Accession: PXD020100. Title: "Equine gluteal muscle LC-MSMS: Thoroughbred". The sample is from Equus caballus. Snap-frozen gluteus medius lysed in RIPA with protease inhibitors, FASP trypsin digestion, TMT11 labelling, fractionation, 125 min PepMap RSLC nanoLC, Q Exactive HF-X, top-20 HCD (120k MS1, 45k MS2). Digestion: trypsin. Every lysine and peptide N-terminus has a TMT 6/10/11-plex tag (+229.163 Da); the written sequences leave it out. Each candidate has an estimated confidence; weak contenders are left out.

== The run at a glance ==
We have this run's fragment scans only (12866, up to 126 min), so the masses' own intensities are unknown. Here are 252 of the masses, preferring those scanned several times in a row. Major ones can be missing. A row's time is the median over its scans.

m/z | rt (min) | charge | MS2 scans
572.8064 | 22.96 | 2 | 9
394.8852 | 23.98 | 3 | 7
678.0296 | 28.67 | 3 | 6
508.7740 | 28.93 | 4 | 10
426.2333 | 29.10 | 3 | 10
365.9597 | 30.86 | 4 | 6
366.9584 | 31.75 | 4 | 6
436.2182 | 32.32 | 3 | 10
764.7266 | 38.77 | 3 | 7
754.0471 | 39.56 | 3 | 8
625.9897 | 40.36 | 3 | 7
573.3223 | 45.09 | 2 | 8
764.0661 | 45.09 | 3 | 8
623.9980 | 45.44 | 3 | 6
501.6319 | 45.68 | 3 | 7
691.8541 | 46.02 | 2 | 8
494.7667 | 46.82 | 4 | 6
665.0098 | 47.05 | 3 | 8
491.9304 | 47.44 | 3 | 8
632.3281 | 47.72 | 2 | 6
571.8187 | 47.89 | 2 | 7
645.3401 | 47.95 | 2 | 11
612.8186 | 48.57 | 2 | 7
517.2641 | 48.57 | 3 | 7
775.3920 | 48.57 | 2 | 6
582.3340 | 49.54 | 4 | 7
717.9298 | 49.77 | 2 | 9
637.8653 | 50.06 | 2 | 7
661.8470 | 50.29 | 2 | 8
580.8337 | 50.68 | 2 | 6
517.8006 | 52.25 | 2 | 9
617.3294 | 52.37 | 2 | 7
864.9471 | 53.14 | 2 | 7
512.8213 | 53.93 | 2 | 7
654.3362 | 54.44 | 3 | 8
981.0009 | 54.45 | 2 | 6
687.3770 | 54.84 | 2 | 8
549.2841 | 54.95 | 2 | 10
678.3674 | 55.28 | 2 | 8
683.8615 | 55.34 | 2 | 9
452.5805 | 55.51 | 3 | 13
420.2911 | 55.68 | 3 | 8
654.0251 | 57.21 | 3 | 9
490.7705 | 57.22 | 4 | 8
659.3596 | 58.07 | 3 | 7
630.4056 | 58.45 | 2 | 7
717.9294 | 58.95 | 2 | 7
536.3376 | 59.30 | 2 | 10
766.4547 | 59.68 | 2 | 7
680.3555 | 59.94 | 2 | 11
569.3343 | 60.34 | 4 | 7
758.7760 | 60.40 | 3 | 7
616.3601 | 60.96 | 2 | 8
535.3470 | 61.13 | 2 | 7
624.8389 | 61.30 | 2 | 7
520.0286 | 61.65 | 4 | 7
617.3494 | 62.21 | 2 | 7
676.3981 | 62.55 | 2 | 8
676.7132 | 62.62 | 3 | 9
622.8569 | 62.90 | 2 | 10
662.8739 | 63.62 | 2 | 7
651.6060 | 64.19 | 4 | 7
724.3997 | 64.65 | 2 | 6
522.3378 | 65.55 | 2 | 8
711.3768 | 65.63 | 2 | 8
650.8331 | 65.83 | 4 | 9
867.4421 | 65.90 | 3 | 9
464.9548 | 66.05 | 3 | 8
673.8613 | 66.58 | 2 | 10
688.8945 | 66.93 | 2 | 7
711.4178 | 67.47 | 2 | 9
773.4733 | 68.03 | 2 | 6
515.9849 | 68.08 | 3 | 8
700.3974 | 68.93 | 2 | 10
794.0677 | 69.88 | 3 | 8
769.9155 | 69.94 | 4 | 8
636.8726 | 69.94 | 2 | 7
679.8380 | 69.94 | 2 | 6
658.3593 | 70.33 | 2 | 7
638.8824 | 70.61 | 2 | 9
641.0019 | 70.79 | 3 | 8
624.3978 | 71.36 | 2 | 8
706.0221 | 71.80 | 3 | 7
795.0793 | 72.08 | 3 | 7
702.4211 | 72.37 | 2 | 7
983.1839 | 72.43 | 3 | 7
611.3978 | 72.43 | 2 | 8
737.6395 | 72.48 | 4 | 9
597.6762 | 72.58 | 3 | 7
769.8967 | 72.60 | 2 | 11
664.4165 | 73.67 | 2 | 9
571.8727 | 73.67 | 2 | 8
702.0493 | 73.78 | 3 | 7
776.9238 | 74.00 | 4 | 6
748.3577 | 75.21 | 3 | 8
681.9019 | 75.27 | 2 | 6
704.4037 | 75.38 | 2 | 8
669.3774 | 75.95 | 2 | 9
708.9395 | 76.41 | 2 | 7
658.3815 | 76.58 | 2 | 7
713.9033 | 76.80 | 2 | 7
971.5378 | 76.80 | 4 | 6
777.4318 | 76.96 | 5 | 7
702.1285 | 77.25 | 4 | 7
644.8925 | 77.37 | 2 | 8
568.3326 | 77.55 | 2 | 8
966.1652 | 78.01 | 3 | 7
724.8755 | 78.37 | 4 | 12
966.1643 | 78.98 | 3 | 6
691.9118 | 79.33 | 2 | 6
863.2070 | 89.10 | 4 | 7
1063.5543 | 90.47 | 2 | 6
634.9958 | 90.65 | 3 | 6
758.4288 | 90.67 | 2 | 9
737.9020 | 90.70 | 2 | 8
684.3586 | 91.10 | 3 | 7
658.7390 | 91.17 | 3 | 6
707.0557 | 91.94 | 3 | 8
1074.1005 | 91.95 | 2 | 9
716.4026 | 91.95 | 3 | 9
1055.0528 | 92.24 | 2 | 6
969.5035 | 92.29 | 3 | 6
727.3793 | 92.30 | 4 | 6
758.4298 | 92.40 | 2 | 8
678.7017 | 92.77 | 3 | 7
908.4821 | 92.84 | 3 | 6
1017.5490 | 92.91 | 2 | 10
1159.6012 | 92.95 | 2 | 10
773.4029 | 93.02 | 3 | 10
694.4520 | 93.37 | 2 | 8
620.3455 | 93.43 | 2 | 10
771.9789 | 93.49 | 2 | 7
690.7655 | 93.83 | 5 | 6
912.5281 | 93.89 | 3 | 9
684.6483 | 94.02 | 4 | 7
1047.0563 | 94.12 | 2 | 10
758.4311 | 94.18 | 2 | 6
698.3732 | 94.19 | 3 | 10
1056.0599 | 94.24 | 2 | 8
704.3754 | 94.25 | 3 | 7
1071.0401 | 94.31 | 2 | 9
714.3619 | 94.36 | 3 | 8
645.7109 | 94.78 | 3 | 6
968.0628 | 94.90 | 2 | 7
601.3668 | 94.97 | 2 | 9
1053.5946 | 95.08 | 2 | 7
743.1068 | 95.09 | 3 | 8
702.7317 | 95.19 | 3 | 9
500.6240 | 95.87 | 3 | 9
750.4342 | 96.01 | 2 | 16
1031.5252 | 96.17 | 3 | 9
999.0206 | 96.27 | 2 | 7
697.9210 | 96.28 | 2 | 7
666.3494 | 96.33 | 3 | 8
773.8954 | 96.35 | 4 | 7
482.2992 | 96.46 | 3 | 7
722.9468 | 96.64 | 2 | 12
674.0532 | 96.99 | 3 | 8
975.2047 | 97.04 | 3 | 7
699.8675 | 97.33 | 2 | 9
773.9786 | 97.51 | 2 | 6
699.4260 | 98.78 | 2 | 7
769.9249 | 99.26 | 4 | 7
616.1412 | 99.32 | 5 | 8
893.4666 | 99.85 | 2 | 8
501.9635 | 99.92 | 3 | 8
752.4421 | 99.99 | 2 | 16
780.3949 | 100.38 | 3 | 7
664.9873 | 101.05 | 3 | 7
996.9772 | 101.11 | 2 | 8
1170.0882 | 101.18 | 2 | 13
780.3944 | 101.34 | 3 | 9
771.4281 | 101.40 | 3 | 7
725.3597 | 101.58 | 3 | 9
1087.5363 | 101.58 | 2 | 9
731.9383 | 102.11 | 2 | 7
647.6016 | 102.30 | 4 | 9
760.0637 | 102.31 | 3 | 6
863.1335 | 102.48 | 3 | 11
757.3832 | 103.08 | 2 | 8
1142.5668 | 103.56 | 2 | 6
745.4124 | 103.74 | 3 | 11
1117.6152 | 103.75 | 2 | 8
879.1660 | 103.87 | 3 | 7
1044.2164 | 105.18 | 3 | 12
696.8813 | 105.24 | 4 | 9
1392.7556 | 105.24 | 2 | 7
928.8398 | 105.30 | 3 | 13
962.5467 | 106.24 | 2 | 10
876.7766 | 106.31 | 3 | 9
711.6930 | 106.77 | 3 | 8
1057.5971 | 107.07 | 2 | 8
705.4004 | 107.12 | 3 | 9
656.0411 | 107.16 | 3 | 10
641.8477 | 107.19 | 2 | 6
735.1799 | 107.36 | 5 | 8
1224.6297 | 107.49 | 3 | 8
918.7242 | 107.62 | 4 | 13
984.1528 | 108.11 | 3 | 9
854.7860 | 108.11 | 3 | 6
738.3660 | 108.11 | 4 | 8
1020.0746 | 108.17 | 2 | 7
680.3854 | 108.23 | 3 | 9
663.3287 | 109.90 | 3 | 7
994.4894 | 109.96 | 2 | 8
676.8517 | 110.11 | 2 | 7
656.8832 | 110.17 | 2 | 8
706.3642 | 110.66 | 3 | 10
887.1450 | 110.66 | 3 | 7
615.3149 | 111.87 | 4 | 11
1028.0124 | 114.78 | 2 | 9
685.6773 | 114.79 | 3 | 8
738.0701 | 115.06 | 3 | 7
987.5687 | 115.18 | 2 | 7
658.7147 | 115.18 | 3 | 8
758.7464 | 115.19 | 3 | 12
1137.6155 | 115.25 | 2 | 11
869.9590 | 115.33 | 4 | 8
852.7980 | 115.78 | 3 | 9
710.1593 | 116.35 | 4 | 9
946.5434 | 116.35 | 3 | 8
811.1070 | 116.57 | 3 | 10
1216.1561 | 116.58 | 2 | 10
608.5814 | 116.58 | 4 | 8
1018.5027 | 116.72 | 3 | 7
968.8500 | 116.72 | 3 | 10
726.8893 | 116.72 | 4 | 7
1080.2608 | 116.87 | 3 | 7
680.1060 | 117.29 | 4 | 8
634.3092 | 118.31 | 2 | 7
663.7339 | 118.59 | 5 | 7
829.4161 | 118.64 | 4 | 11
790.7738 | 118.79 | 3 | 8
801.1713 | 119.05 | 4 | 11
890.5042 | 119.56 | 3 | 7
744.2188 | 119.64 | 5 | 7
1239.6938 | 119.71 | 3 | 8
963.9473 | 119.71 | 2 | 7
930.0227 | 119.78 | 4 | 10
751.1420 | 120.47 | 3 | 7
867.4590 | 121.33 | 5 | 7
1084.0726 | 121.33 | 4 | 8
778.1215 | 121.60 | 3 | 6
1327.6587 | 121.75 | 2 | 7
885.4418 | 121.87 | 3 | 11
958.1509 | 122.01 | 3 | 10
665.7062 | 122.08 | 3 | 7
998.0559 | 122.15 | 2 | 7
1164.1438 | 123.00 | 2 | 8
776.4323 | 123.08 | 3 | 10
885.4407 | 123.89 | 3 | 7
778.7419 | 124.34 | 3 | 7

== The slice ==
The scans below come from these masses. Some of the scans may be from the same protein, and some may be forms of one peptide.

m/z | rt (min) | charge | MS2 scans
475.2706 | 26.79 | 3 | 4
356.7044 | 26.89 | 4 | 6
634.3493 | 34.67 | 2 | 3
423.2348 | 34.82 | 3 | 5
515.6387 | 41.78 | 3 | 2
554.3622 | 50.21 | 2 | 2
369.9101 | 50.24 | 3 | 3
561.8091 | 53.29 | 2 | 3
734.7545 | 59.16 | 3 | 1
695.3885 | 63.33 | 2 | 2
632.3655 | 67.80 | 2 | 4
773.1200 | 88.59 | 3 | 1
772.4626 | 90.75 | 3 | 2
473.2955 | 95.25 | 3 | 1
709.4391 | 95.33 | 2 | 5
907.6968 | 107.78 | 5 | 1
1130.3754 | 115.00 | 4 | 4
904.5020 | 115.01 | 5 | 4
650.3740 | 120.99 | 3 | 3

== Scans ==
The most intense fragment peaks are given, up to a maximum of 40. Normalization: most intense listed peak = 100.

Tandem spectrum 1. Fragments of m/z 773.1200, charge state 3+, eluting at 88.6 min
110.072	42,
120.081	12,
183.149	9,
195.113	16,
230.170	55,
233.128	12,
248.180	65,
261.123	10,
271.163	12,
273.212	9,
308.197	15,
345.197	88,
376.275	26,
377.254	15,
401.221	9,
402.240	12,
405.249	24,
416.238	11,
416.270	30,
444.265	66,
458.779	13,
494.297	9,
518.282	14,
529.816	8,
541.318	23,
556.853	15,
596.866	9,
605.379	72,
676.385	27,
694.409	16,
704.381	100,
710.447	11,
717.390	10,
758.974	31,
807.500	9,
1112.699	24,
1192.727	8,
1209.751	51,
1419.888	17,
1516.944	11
Interpretation: DVPYPPPLPPAVEAIRK, probability 99%
Source protein: Prostaglandin reductase 2 (PTGR2, F6T1P0)
Peak labels: y1 376.275; y8 1112.699; y8++ 556.853; y9 1209.751; y9++ 605.379; y11 1419.888; y11++ 710.447; y12 1516.944; y12++ 758.974; y13++ 807.500; b1 345.197; b2 444.265; b3 541.318; b4 704.381; y9-NH3 1192.727; y9-NH3++ 596.866; a2 416.270; a4 676.385; internal PP 195.113; internal PY-CO 233.128; internal PY 261.123; internal PPL 308.197; internal PPPL 405.249; cleaved tag 230.170

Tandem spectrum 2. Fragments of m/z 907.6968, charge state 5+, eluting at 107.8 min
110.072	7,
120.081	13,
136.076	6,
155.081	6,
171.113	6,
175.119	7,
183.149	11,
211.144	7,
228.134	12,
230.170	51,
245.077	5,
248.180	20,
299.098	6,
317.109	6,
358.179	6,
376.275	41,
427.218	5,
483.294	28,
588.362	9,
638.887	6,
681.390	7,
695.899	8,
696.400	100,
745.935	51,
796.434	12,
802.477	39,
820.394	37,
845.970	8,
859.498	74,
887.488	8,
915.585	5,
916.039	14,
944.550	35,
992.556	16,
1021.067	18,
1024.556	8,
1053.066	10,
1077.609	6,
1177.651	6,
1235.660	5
Interpretation: GYTGKPITDVINIGIGGSDLGPLM[+15.9949]VTEALKPYSSGGPR, probability 90%
Source protein: Glucose-6-phosphate isomerase (GPI, A0A9L0SXU9)
Peak labels: y1 175.119; y8 820.394; y9 1177.651; y11++ 681.390; y13++ 796.434; y14++ 845.970; y17++ 1024.556; y18++ 1053.066; b5++ 483.294; b7++ 588.362; b8++ 638.887; b9++ 696.400; b10++ 745.935; b11++ 802.477; b12++ 859.498; b13++ 916.039; b14++ 944.550; y17-CH4SO++ 992.556; y18-CH4SO++ 1021.067; internal GP 155.081; internal IG 171.113; internal PI-CO 183.149; internal PI 211.144; internal IN 228.134; internal GGSD 317.109; internal PLM[+15.9949] 358.179; internal PITD 427.218; Imm-Y 136.076; cleaved tag 230.170

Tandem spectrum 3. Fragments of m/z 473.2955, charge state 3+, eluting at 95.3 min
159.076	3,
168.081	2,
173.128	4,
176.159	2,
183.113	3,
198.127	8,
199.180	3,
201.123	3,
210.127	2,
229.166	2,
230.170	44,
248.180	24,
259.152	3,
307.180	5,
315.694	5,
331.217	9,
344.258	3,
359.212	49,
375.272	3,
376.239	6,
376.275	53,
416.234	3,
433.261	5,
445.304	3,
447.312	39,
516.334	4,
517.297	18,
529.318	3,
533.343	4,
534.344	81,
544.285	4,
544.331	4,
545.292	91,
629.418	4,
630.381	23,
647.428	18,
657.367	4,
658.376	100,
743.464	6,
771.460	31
Interpretation: EWLLLSAK, probability 99%
Source protein: Glucose-6-phosphate isomerase (GPI, A0A9L0SXU9)
Peak labels: y1 376.275; y2 447.312; y3 534.344; y4 647.428; b1 359.212; b2 545.292; b3 658.376; b4 771.460; y3-H2O 516.334; y4-H2O 629.418; a1 331.217; a2 517.297; a3 630.381; a4 743.464; internal SA 159.076; internal LS-CO 173.128; internal LS-H2O 183.113; internal LS 201.123; cleaved tag 230.170

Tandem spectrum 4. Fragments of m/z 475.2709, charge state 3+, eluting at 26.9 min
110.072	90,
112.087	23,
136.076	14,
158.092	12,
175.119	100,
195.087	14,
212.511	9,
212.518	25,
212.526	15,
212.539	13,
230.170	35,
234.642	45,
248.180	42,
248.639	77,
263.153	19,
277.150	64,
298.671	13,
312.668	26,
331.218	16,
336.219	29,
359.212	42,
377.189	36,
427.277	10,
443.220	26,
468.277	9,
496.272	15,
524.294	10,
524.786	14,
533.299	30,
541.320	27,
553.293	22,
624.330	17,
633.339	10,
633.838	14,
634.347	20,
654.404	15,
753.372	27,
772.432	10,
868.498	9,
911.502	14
Interpretation: EHGAELNLRR, probability 99%
Source protein: Glucose-6-phosphate isomerase (GPI, A0A9L0SXU9)
Peak labels: y1 175.119; y2 331.218; y5++ 336.219; y9++ 533.299; b1 359.212; b2 496.272; b2++ 248.639; b3 553.293; b3++ 277.150; b4 624.330; b4++ 312.668; b5 753.372; b5++ 377.189; y1-NH3 158.092; y3-NH3 427.277; y4-NH3 541.320; y5-NH3 654.404; y8-NH3 911.502; y9-H2O++ 524.294; y9-NH3++ 524.786; a2 468.277; internal HG 195.087; Imm-H 110.072; Imm-R-NH3 112.087; cleaved tag 230.170

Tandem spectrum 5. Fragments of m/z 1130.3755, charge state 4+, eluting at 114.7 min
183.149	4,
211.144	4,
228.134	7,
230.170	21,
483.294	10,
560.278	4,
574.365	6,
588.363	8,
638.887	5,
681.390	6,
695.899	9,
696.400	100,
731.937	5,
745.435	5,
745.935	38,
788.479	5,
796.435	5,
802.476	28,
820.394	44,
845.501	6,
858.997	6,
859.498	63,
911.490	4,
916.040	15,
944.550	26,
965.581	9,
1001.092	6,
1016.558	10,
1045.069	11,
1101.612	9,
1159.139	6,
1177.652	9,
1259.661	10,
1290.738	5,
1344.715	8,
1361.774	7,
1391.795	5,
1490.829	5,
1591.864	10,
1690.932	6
Relative to scan 2, this peptide measures about 15.97 Da lighter. Recurring here: that scan's b11++, b12++, b13++, b14++, y8, y9, y11++ and y13++. Shifted by that mass, divided by the ion's charge: scan 2's y17++ to 1016.558, y18++ to 1045.069.
Interpretation: GYTGKPITDVINIGIGGSDLGPLMVTEALKPYSSGGPR, probability 99%
Source protein: Glucose-6-phosphate isomerase (GPI, A0A9L0SXU9)
Peak labels: y6 560.278; y8 820.394; y9 1177.652; y10 1290.738; y11 1361.774; y11++ 681.390; y13 1591.864; y13++ 796.435; y14 1690.932; y15++ 911.490; y17++ 1016.558; y18++ 1045.069; y23++ 1259.661; y25++ 1344.715; b5 965.581; b5++ 483.294; b7++ 588.363; b8++ 638.887; b9 1391.795; b9++ 696.400; b10++ 745.935; b11++ 802.476; b12++ 859.498; b13++ 916.040; b14++ 944.550; b15++ 1001.092; b19++ 1159.139; internal PI-CO 183.149; internal PI 211.144; internal IN 228.134; cleaved tag 230.170

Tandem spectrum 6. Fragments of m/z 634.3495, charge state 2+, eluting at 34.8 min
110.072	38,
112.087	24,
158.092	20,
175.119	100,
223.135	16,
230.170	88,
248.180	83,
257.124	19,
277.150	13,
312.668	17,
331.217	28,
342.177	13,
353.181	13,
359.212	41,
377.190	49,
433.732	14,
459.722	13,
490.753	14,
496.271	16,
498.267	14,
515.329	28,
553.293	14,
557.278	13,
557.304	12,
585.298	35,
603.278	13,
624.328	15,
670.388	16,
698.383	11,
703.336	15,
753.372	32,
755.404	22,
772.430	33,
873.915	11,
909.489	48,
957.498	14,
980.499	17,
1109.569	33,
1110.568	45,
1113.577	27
Relative to scan 4, this peptide measures about 156.11 Da lighter. Shared peaks include scan 4's b1, b2, b3, b4, b4++, b5, b5++ and y1.
Interpretation: EHGAELNLR, probability 99%
Source protein: Glucose-6-phosphate isomerase (GPI, A0A9L0SXU9)
Peak labels: y1 175.119; y4 515.329; y7 772.430; y8 909.489; b1 359.212; b2 496.271; b3 553.293; b4 624.328; b4++ 312.668; b5 753.372; b5++ 377.190; b6++ 433.732; b7 980.499; b7++ 490.753; y1-NH3 158.092; y6-NH3 698.383; y7-NH3 755.404; a1 331.217; Imm-H 110.072; Imm-R-NH3 112.087; cleaved tag 230.170

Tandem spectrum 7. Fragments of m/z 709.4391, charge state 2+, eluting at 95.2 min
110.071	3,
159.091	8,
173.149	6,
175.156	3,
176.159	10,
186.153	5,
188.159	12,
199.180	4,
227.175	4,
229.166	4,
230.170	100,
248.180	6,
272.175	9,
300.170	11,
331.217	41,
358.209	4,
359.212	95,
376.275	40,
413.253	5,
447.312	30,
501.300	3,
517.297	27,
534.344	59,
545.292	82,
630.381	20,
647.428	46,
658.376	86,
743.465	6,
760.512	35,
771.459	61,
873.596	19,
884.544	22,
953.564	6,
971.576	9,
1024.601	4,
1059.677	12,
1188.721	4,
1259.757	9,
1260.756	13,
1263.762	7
Same neutral mass as scan 3, in a different charge state and at about the same time. Recurring here: that scan's b1, b2, b3, b4, y1, y2, y3 and y4.
Interpretation: EWLLLSAK, probability 99%
Source protein: Glucose-6-phosphate isomerase (GPI, A0A9L0SXU9)
Peak labels: y1 376.275; y2 447.312; y3 534.344; y4 647.428; y5 760.512; y6 873.596; y7 1059.677; b1 359.212; b2 545.292; b3 658.376; b4 771.459; b5 884.544; b6 971.576; b6-H2O 953.564; b7-H2O 1024.601; a1 331.217; a2 517.297; a3 630.381; a4 743.465; internal LL-CO 199.180; internal LL 227.175; internal WL-CO 272.175; internal WL 300.170; internal WLL 413.253; Imm-W 159.091; cleaved tag 230.170

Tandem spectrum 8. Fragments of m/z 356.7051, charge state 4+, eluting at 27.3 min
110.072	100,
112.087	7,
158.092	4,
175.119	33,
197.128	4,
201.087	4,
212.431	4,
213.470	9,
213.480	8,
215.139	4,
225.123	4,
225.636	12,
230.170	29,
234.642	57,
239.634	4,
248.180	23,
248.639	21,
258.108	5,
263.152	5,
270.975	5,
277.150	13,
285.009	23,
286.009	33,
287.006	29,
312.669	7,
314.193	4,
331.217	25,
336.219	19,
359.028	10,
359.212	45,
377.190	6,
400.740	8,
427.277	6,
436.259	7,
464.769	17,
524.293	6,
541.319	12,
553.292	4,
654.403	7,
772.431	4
Same neutral mass as scan 4, in a different charge state and at about the same time. Shared peaks include that scan's b2++, b3, b3++, b4++, b5++, y1, y2 and y5++.
Interpretation: EHGAELNLRR, probability 99%
Source protein: Glucose-6-phosphate isomerase (GPI, A0A9L0SXU9)
Peak labels: y1 175.119; y2 331.217; y5++ 336.219; y6++ 400.740; y7++ 436.259; y8++ 464.769; b1 359.212; b2++ 248.639; b3 553.292; b3++ 277.150; b4++ 312.669; b5++ 377.190; y1-NH3 158.092; y2-NH3 314.193; y3-NH3 427.277; y4-NH3 541.319; y5-NH3 654.403; y9-H2O++ 524.293; b2-H2O++ 239.634; internal AE 201.087; internal GAE 258.108; Imm-H 110.072; Imm-R-NH3 112.087; cleaved tag 230.170

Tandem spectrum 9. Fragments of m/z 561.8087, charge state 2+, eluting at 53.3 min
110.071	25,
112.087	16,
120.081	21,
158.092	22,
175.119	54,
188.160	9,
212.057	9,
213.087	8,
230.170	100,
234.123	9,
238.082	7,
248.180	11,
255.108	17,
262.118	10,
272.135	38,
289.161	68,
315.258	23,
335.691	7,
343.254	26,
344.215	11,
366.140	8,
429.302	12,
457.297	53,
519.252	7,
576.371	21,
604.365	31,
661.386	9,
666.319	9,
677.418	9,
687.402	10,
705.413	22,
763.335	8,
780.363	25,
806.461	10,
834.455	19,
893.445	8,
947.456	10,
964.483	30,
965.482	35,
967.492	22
Interpretation: INFTENR, probability 99%
Source protein: Glucose-6-phosphate isomerase (GPI, A0A9L0SXU9)
Peak labels: y1 175.119; y2 289.161; y4 519.252; y5 666.319; y6 780.363; b1 343.254; b2 457.297; b3 604.365; b4 705.413; b5 834.455; y1-NH3 158.092; y2-NH3 272.135; y6-NH3 763.335; b4-H2O 687.402; a1 315.258; a2 429.302; a3 576.371; a4 677.418; a5 806.461; internal NF-CO 234.123; internal NF 262.118; Imm-R-NH3 112.087; Imm-F 120.081; cleaved tag 230.170

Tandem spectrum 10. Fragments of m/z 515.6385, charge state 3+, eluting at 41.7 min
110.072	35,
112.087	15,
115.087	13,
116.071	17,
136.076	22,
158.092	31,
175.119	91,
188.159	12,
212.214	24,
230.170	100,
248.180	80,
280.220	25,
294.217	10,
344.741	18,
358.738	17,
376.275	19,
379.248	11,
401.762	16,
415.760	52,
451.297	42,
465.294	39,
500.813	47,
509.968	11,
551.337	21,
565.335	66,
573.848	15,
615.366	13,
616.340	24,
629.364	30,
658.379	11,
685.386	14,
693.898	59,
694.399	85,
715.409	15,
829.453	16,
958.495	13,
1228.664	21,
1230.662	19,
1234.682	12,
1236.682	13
Interpretation: KENVAEQLR, probability 99%
Source protein: Prostaglandin reductase 2 (PTGR2, F6T1P0)
Peak labels: y1 175.119; y5 616.340; y6 715.409; y7 829.453; y8 958.495; b1++ 294.217; b2++ 358.738; b3++ 415.760; b4++ 465.294; b5++ 500.813; b6++ 565.335; b7++ 629.364; y1-NH3 158.092; p-NH3+++ 509.968; Imm-R-NH3 112.087; cleaved tag 230.170

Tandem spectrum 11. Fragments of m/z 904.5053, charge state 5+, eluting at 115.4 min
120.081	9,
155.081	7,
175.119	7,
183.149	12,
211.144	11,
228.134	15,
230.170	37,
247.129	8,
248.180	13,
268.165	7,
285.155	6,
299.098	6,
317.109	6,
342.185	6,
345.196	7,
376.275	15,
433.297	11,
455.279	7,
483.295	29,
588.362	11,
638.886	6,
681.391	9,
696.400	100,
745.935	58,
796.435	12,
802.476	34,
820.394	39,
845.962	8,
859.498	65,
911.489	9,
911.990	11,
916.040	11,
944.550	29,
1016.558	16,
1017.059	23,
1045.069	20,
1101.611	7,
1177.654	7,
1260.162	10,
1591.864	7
Same neutral mass as scan 5, in a different charge state. The peaks in common include that scan's y8, y9, y11++, y13, y13++, y15++, y17++ and y18++.
Interpretation: GYTGKPITDVINIGIGGSDLGPLMVTEALKPYSSGGPR, probability 90%
Source protein: Glucose-6-phosphate isomerase (GPI, A0A9L0SXU9)
Peak labels: y1 175.119; y8 820.394; y9 1177.654; y11++ 681.391; y13 1591.864; y13++ 796.435; y14++ 845.962; y15++ 911.489; y17++ 1016.558; y18++ 1045.069; b5++ 483.295; b7++ 588.362; b8++ 638.886; b9++ 696.400; b10++ 745.935; b11++ 802.476; b12++ 859.498; b13++ 916.040; b14++ 944.550; internal GP 155.081; internal PI-CO 183.149; internal PI 211.144; internal IN 228.134; internal LGP 268.165; internal NIG 285.155; internal GGSD 317.109; internal PLM 342.185; cleaved tag 230.170; y15++ isotope 911.990; y17++ isotope 1017.059

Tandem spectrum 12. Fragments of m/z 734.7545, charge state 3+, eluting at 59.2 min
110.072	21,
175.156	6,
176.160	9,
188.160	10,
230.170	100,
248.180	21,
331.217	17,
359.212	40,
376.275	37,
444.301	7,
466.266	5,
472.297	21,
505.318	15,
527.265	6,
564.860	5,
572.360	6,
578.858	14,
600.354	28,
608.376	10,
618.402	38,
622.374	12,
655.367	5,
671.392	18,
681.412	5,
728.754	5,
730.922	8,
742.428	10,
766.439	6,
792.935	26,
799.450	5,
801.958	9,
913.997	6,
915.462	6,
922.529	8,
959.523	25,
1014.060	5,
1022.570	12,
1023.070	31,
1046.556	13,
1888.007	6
Interpretation: ELQAAGKSPEDIEK, probability 99%
Source protein: Glucose-6-phosphate isomerase (GPI, A0A9L0SXU9)
Peak labels: y1 376.275; y2 505.318; y3 618.402; y6 959.523; y7 1046.556; y9++ 730.922; y10++ 766.439; y11++ 801.958; y13++ 922.529; b1 359.212; b2 472.297; b3 600.354; b4 671.392; b5 742.428; b6 799.450; b7++ 578.858; b8++ 622.374; b11++ 792.935; b13++ 913.997; a1 331.217; a2 444.301; a3 572.360; p-H2O+++ 728.754; cleaved tag 230.170

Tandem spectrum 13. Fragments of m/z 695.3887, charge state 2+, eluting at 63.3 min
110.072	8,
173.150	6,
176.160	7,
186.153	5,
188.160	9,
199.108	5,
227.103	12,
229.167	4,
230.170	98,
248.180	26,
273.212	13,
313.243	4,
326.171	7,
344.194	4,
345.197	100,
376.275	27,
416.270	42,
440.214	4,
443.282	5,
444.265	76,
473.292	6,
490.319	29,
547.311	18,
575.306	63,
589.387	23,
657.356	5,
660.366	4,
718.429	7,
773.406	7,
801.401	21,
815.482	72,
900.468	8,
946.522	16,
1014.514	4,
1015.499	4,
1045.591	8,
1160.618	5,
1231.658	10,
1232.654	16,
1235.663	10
Interpretation: DVMPEVNK, probability 99%
Source protein: Glucose-6-phosphate isomerase (GPI, A0A9L0SXU9)
Peak labels: y1 376.275; y2 490.319; y3 589.387; y4 718.429; y5 815.482; y6 946.522; y7 1045.591; b1 345.197; b2 444.265; b3 575.306; b5 801.401; b6 900.468; b7 1014.514; y2-NH3 473.292; a2 416.270; a3 547.311; a5 773.406; internal PE-CO 199.108; internal PE 227.103; internal PEV 326.171; internal PEVN 440.214; cleaved tag 230.170

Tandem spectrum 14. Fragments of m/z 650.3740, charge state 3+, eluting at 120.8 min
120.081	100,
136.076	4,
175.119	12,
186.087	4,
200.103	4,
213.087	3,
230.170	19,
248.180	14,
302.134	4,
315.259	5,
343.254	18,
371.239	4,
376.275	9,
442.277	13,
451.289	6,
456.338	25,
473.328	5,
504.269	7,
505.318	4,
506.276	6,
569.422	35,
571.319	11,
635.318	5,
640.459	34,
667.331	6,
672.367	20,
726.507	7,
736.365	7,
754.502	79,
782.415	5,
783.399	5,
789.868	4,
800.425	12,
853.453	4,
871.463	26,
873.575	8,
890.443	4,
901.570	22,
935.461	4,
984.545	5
Interpretation: ILLANFLAQTEALM[+15.9949]R, probability 99%
Source protein: Glucose-6-phosphate isomerase (GPI, A0A9L0SXU9)
Peak labels: y1 175.119; y4 506.276; y5 635.318; y6 736.365; y8 935.461; b1 343.254; b2 456.338; b3 569.422; b4 640.459; b5 754.502; b6 901.570; y3-CH4SO 371.239; y4-CH4SO 442.277; y5-CH4SO 571.319; y6-CH4SO 672.367; y7-CH4SO 800.425; y8-CH4SO 871.463; y9-CH4SO 984.545; a1 315.259; a5 726.507; a6 873.575; internal AN 186.087; internal AQ 200.103; internal TEA 302.134; Imm-F 120.081; cleaved tag 230.170

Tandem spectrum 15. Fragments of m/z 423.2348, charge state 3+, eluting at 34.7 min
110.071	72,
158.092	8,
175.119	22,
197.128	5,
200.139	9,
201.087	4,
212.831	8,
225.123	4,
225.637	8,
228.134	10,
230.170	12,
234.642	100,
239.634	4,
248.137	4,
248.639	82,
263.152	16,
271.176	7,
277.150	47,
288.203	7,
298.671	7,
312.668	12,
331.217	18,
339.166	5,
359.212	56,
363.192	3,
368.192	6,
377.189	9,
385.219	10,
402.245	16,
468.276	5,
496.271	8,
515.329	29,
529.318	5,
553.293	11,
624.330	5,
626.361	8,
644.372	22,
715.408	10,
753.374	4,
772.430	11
The same neutral mass as scan 6, at another charge and at about the same time. The peaks in common include scan 6's b3, b4, b4++, b5, b5++, y1, y4 and y7.
Interpretation: EHGAELNLR, probability 99%
Source protein: Glucose-6-phosphate isomerase (GPI, A0A9L0SXU9)
Peak labels: y1 175.119; y2 288.203; y3 402.245; y4 515.329; y5 644.372; y6 715.408; y7 772.430; b1 359.212; b2 496.271; b2++ 248.639; b3 553.293; b3++ 277.150; b4 624.330; b4++ 312.668; b5 753.374; b5++ 377.189; y1-NH3 158.092; y2-NH3 271.176; y3-NH3 385.219; y5-H2O 626.361; b2-H2O++ 239.634; a1 331.217; a2 468.276; internal LN-CO 200.139; internal AE 201.087; internal LN 228.134; Imm-H 110.071; cleaved tag 230.170

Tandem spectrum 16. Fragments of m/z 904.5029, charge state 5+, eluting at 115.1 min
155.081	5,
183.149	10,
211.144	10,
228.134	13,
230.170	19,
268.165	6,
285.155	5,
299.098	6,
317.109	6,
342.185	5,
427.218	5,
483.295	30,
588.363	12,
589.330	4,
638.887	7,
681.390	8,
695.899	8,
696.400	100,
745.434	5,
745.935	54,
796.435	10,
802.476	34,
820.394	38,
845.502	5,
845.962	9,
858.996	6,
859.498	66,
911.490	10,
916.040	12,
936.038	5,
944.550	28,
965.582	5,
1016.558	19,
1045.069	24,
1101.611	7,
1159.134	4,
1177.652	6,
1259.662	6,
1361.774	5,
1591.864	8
The same neutral mass as scan 5, at another charge and at about the same time. The peaks in common include scan 5's y11, y11++, y13, y13++, y15++, y17++, y18++ and y23++.
Interpretation: GYTGKPITDVINIGIGGSDLGPLMVTEALKPYSSGGPR, probability 99%
Source protein: Glucose-6-phosphate isomerase (GPI, A0A9L0SXU9)
Peak labels: y8 820.394; y9 1177.652; y9++ 589.330; y11 1361.774; y11++ 681.390; y13 1591.864; y13++ 796.435; y14++ 845.962; y15++ 911.490; y17++ 1016.558; y18++ 1045.069; y23++ 1259.662; b5 965.582; b5++ 483.295; b7++ 588.363; b8++ 638.887; b9++ 696.400; b10++ 745.935; b11++ 802.476; b12++ 859.498; b13++ 916.040; b14++ 944.550; b19++ 1159.134; b14-NH3++ 936.038; internal GP 155.081; internal PI-CO 183.149; internal PI 211.144; internal IN 228.134; internal LGP 268.165; internal NIG 285.155; internal GGSD 317.109; internal PLM 342.185; internal PITD 427.218; cleaved tag 230.170

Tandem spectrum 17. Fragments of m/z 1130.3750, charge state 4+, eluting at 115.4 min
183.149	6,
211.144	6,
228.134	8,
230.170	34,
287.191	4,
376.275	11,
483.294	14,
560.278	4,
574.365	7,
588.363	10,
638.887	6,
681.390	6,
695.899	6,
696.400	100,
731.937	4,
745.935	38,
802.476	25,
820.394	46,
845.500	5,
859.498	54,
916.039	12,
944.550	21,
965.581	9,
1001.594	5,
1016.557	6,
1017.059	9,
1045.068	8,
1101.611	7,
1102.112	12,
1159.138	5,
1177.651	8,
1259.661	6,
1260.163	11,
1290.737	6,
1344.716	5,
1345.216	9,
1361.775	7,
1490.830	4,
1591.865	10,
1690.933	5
Same precursor as scan 5. Shared peaks include that scan's y11, y11++, y13, y14, y17++, y18++, y23++ and y25++.
Interpretation: GYTGKPITDVINIGIGGSDLGPLMVTEALKPYSSGGPR, probability 99%
Source protein: Glucose-6-phosphate isomerase (GPI, A0A9L0SXU9)
Peak labels: y6 560.278; y8 820.394; y9 1177.651; y10 1290.737; y11 1361.775; y11++ 681.390; y13 1591.865; y14 1690.933; y17++ 1016.557; y18++ 1045.068; y23++ 1259.661; y25++ 1344.716; b1 287.191; b5 965.581; b5++ 483.294; b7++ 588.363; b8++ 638.887; b9++ 696.400; b10++ 745.935; b11++ 802.476; b12++ 859.498; b13++ 916.039; b14++ 944.550; b19++ 1159.138; internal PI-CO 183.149; internal PI 211.144; internal IN 228.134; cleaved tag 230.170; y17++ isotope 1017.059; y23++ isotope 1260.163; y25++ isotope 1345.216

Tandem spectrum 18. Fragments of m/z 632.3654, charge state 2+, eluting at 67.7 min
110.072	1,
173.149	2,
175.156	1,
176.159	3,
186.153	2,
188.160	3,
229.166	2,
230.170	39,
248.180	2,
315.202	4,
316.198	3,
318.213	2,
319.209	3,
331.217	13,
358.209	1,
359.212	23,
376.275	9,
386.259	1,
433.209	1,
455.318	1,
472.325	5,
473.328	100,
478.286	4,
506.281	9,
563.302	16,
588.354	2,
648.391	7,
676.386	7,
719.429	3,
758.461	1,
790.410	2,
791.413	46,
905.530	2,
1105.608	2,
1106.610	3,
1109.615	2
Interpretation: EFGIDPK, probability 99%
Source protein: Glucose-6-phosphate isomerase (GPI, A0A9L0SXU9)
Peak labels: y1 376.275; y2 473.328; y3 588.354; y5 758.461; y6 905.530; b1 359.212; b2 506.281; b3 563.302; b4 676.386; b5 791.413; y2-H2O 455.318; a1 331.217; a2 478.286; a4 648.391; internal FGID 433.209; cleaved tag 230.170

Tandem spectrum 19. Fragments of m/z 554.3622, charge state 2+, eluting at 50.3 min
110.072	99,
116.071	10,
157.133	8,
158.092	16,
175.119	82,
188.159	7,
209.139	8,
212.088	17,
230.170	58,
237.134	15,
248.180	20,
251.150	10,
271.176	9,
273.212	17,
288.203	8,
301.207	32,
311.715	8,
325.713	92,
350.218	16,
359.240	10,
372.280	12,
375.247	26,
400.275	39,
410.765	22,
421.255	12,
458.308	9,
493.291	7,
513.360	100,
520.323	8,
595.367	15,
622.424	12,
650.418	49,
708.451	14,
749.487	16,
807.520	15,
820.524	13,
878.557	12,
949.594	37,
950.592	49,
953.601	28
Interpretation: AVLHVALR, probability 99%
Source protein: Glucose-6-phosphate isomerase (GPI, A0A9L0SXU9)
Peak labels: y1 175.119; y2 288.203; y3 359.240; y4 458.308; y5 595.367; y6 708.451; y7 807.520; b1 301.207; b2 400.275; b3 513.360; b4 650.418; b4++ 325.713; b5 749.487; b5++ 375.247; b6 820.524; b6++ 410.765; y1-NH3 158.092; y2-NH3 271.176; a1 273.212; a2 372.280; a4 622.424; internal HV-CO 209.139; internal HV 237.134; internal LH 251.150; internal VLH 350.218; internal LHVA 421.255; Imm-H 110.072; cleaved tag 230.170

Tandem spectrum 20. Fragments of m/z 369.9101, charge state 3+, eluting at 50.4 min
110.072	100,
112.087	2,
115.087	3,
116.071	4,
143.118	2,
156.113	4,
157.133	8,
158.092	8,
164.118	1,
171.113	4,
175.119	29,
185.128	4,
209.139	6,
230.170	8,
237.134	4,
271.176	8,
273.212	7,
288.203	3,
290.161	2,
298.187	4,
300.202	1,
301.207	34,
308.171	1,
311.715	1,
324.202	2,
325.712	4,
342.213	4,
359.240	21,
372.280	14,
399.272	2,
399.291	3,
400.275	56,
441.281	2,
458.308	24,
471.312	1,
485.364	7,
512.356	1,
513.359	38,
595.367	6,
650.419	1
The same neutral mass as scan 19, at another charge and at about the same time. Recurring here: scan 19's b3, b4, b4++, y1, y2, y3, y4 and y5.
Interpretation: AVLHVALR, probability 99%
Source protein: Glucose-6-phosphate isomerase (GPI, A0A9L0SXU9)
Peak labels: y1 175.119; y2 288.203; y3 359.240; y4 458.308; y5 595.367; y5++ 298.187; b1 301.207; b2 400.275; b3 513.359; b4 650.419; b4++ 325.712; y1-NH3 158.092; y2-NH3 271.176; y3-NH3 342.213; y4-NH3 441.281; a1 273.212; a2 372.280; a3 485.364; internal VA-CO 143.118; internal AL-CO 157.133; internal VA 171.113; internal AL 185.128; internal HV-CO 209.139; internal HV 237.134; internal HVA 308.171; Imm-H 110.072; Imm-R-NH3 112.087; cleaved tag 230.170

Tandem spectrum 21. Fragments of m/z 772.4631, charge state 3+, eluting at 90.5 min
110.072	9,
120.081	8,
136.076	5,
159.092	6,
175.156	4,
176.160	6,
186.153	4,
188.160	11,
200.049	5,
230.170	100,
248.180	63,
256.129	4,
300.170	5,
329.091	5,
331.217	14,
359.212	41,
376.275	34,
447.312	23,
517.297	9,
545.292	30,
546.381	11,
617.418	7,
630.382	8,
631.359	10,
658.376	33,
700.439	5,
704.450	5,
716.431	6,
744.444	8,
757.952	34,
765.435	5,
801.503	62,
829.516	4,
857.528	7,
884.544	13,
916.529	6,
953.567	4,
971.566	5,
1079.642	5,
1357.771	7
Relative to scan 3, this peptide measures about 897.50 Da heavier. Recurring here: that scan's b1, b2, b3, y1 and y2.
Interpretation: EWLLLSAKDPSAVAK, probability 99%
Source protein: Glucose-6-phosphate isomerase (GPI, A0A9L0SXU9)
Peak labels: y1 376.275; y2 447.312; y3 546.381; y4 617.418; y5 704.450; y6 801.503; y7 916.529; y10++ 716.431; y12++ 829.516; b1 359.212; b2 545.292; b3 658.376; b5 884.544; b8++ 700.439; b9++ 757.952; b6-H2O 953.567; a1 331.217; a2 517.297; a3 630.382; internal PSA 256.129; internal WL 300.170; internal SAKD 631.359; Imm-W 159.092; cleaved tag 230.170

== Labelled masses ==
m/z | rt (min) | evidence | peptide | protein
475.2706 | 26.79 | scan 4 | EHGAELNLRR | GPI
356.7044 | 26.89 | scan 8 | EHGAELNLRR | GPI
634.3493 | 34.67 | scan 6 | EHGAELNLR | GPI
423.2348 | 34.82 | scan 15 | EHGAELNLR | GPI
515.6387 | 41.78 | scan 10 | KENVAEQLR | PTGR2
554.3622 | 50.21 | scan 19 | AVLHVALR | GPI
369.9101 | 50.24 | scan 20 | AVLHVALR | GPI
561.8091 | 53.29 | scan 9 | INFTENR | GPI
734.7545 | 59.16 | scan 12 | ELQAAGKSPEDIEK | GPI
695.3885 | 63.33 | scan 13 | DVMPEVNK | GPI
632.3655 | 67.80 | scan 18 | EFGIDPK | GPI
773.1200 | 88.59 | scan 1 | DVPYPPPLPPAVEAIRK | PTGR2
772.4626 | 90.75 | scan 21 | EWLLLSAKDPSAVAK | GPI
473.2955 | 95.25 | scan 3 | EWLLLSAK | GPI
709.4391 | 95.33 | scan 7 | EWLLLSAK | GPI
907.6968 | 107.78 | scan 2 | GYTGKPITDVINIGIGGSDLGPLM[+15.9949]VTEALKPYSSGGPR | GPI
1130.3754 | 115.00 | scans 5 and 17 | GYTGKPITDVINIGIGGSDLGPLMVTEALKPYSSGGPR | GPI
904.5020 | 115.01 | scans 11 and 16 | GYTGKPITDVINIGIGGSDLGPLMVTEALKPYSSGGPR | GPI
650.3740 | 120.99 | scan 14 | ILLANFLAQTEALM[+15.9949]R | GPI

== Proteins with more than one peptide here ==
- Scans 1 and 10: 2 peptides of Prostaglandin reductase 2 (PTGR2, F6T1P0). These scans cover residues 210-218 and 262-278 of its 351 residues.
- Scans 2, 3, 4, 5, 6, 7, 8, 9, 11, 12, 13, 14, 15, 16, 17, 18, 19, 20 and 21: 11 peptides of Glucose-6-phosphate isomerase (GPI, A0A9L0SXU9). These scans cover residues 107-116, 178-192, 205-212, 231-268, 315-329, 343-349, 512-526 and 536-549 of its 646 residues.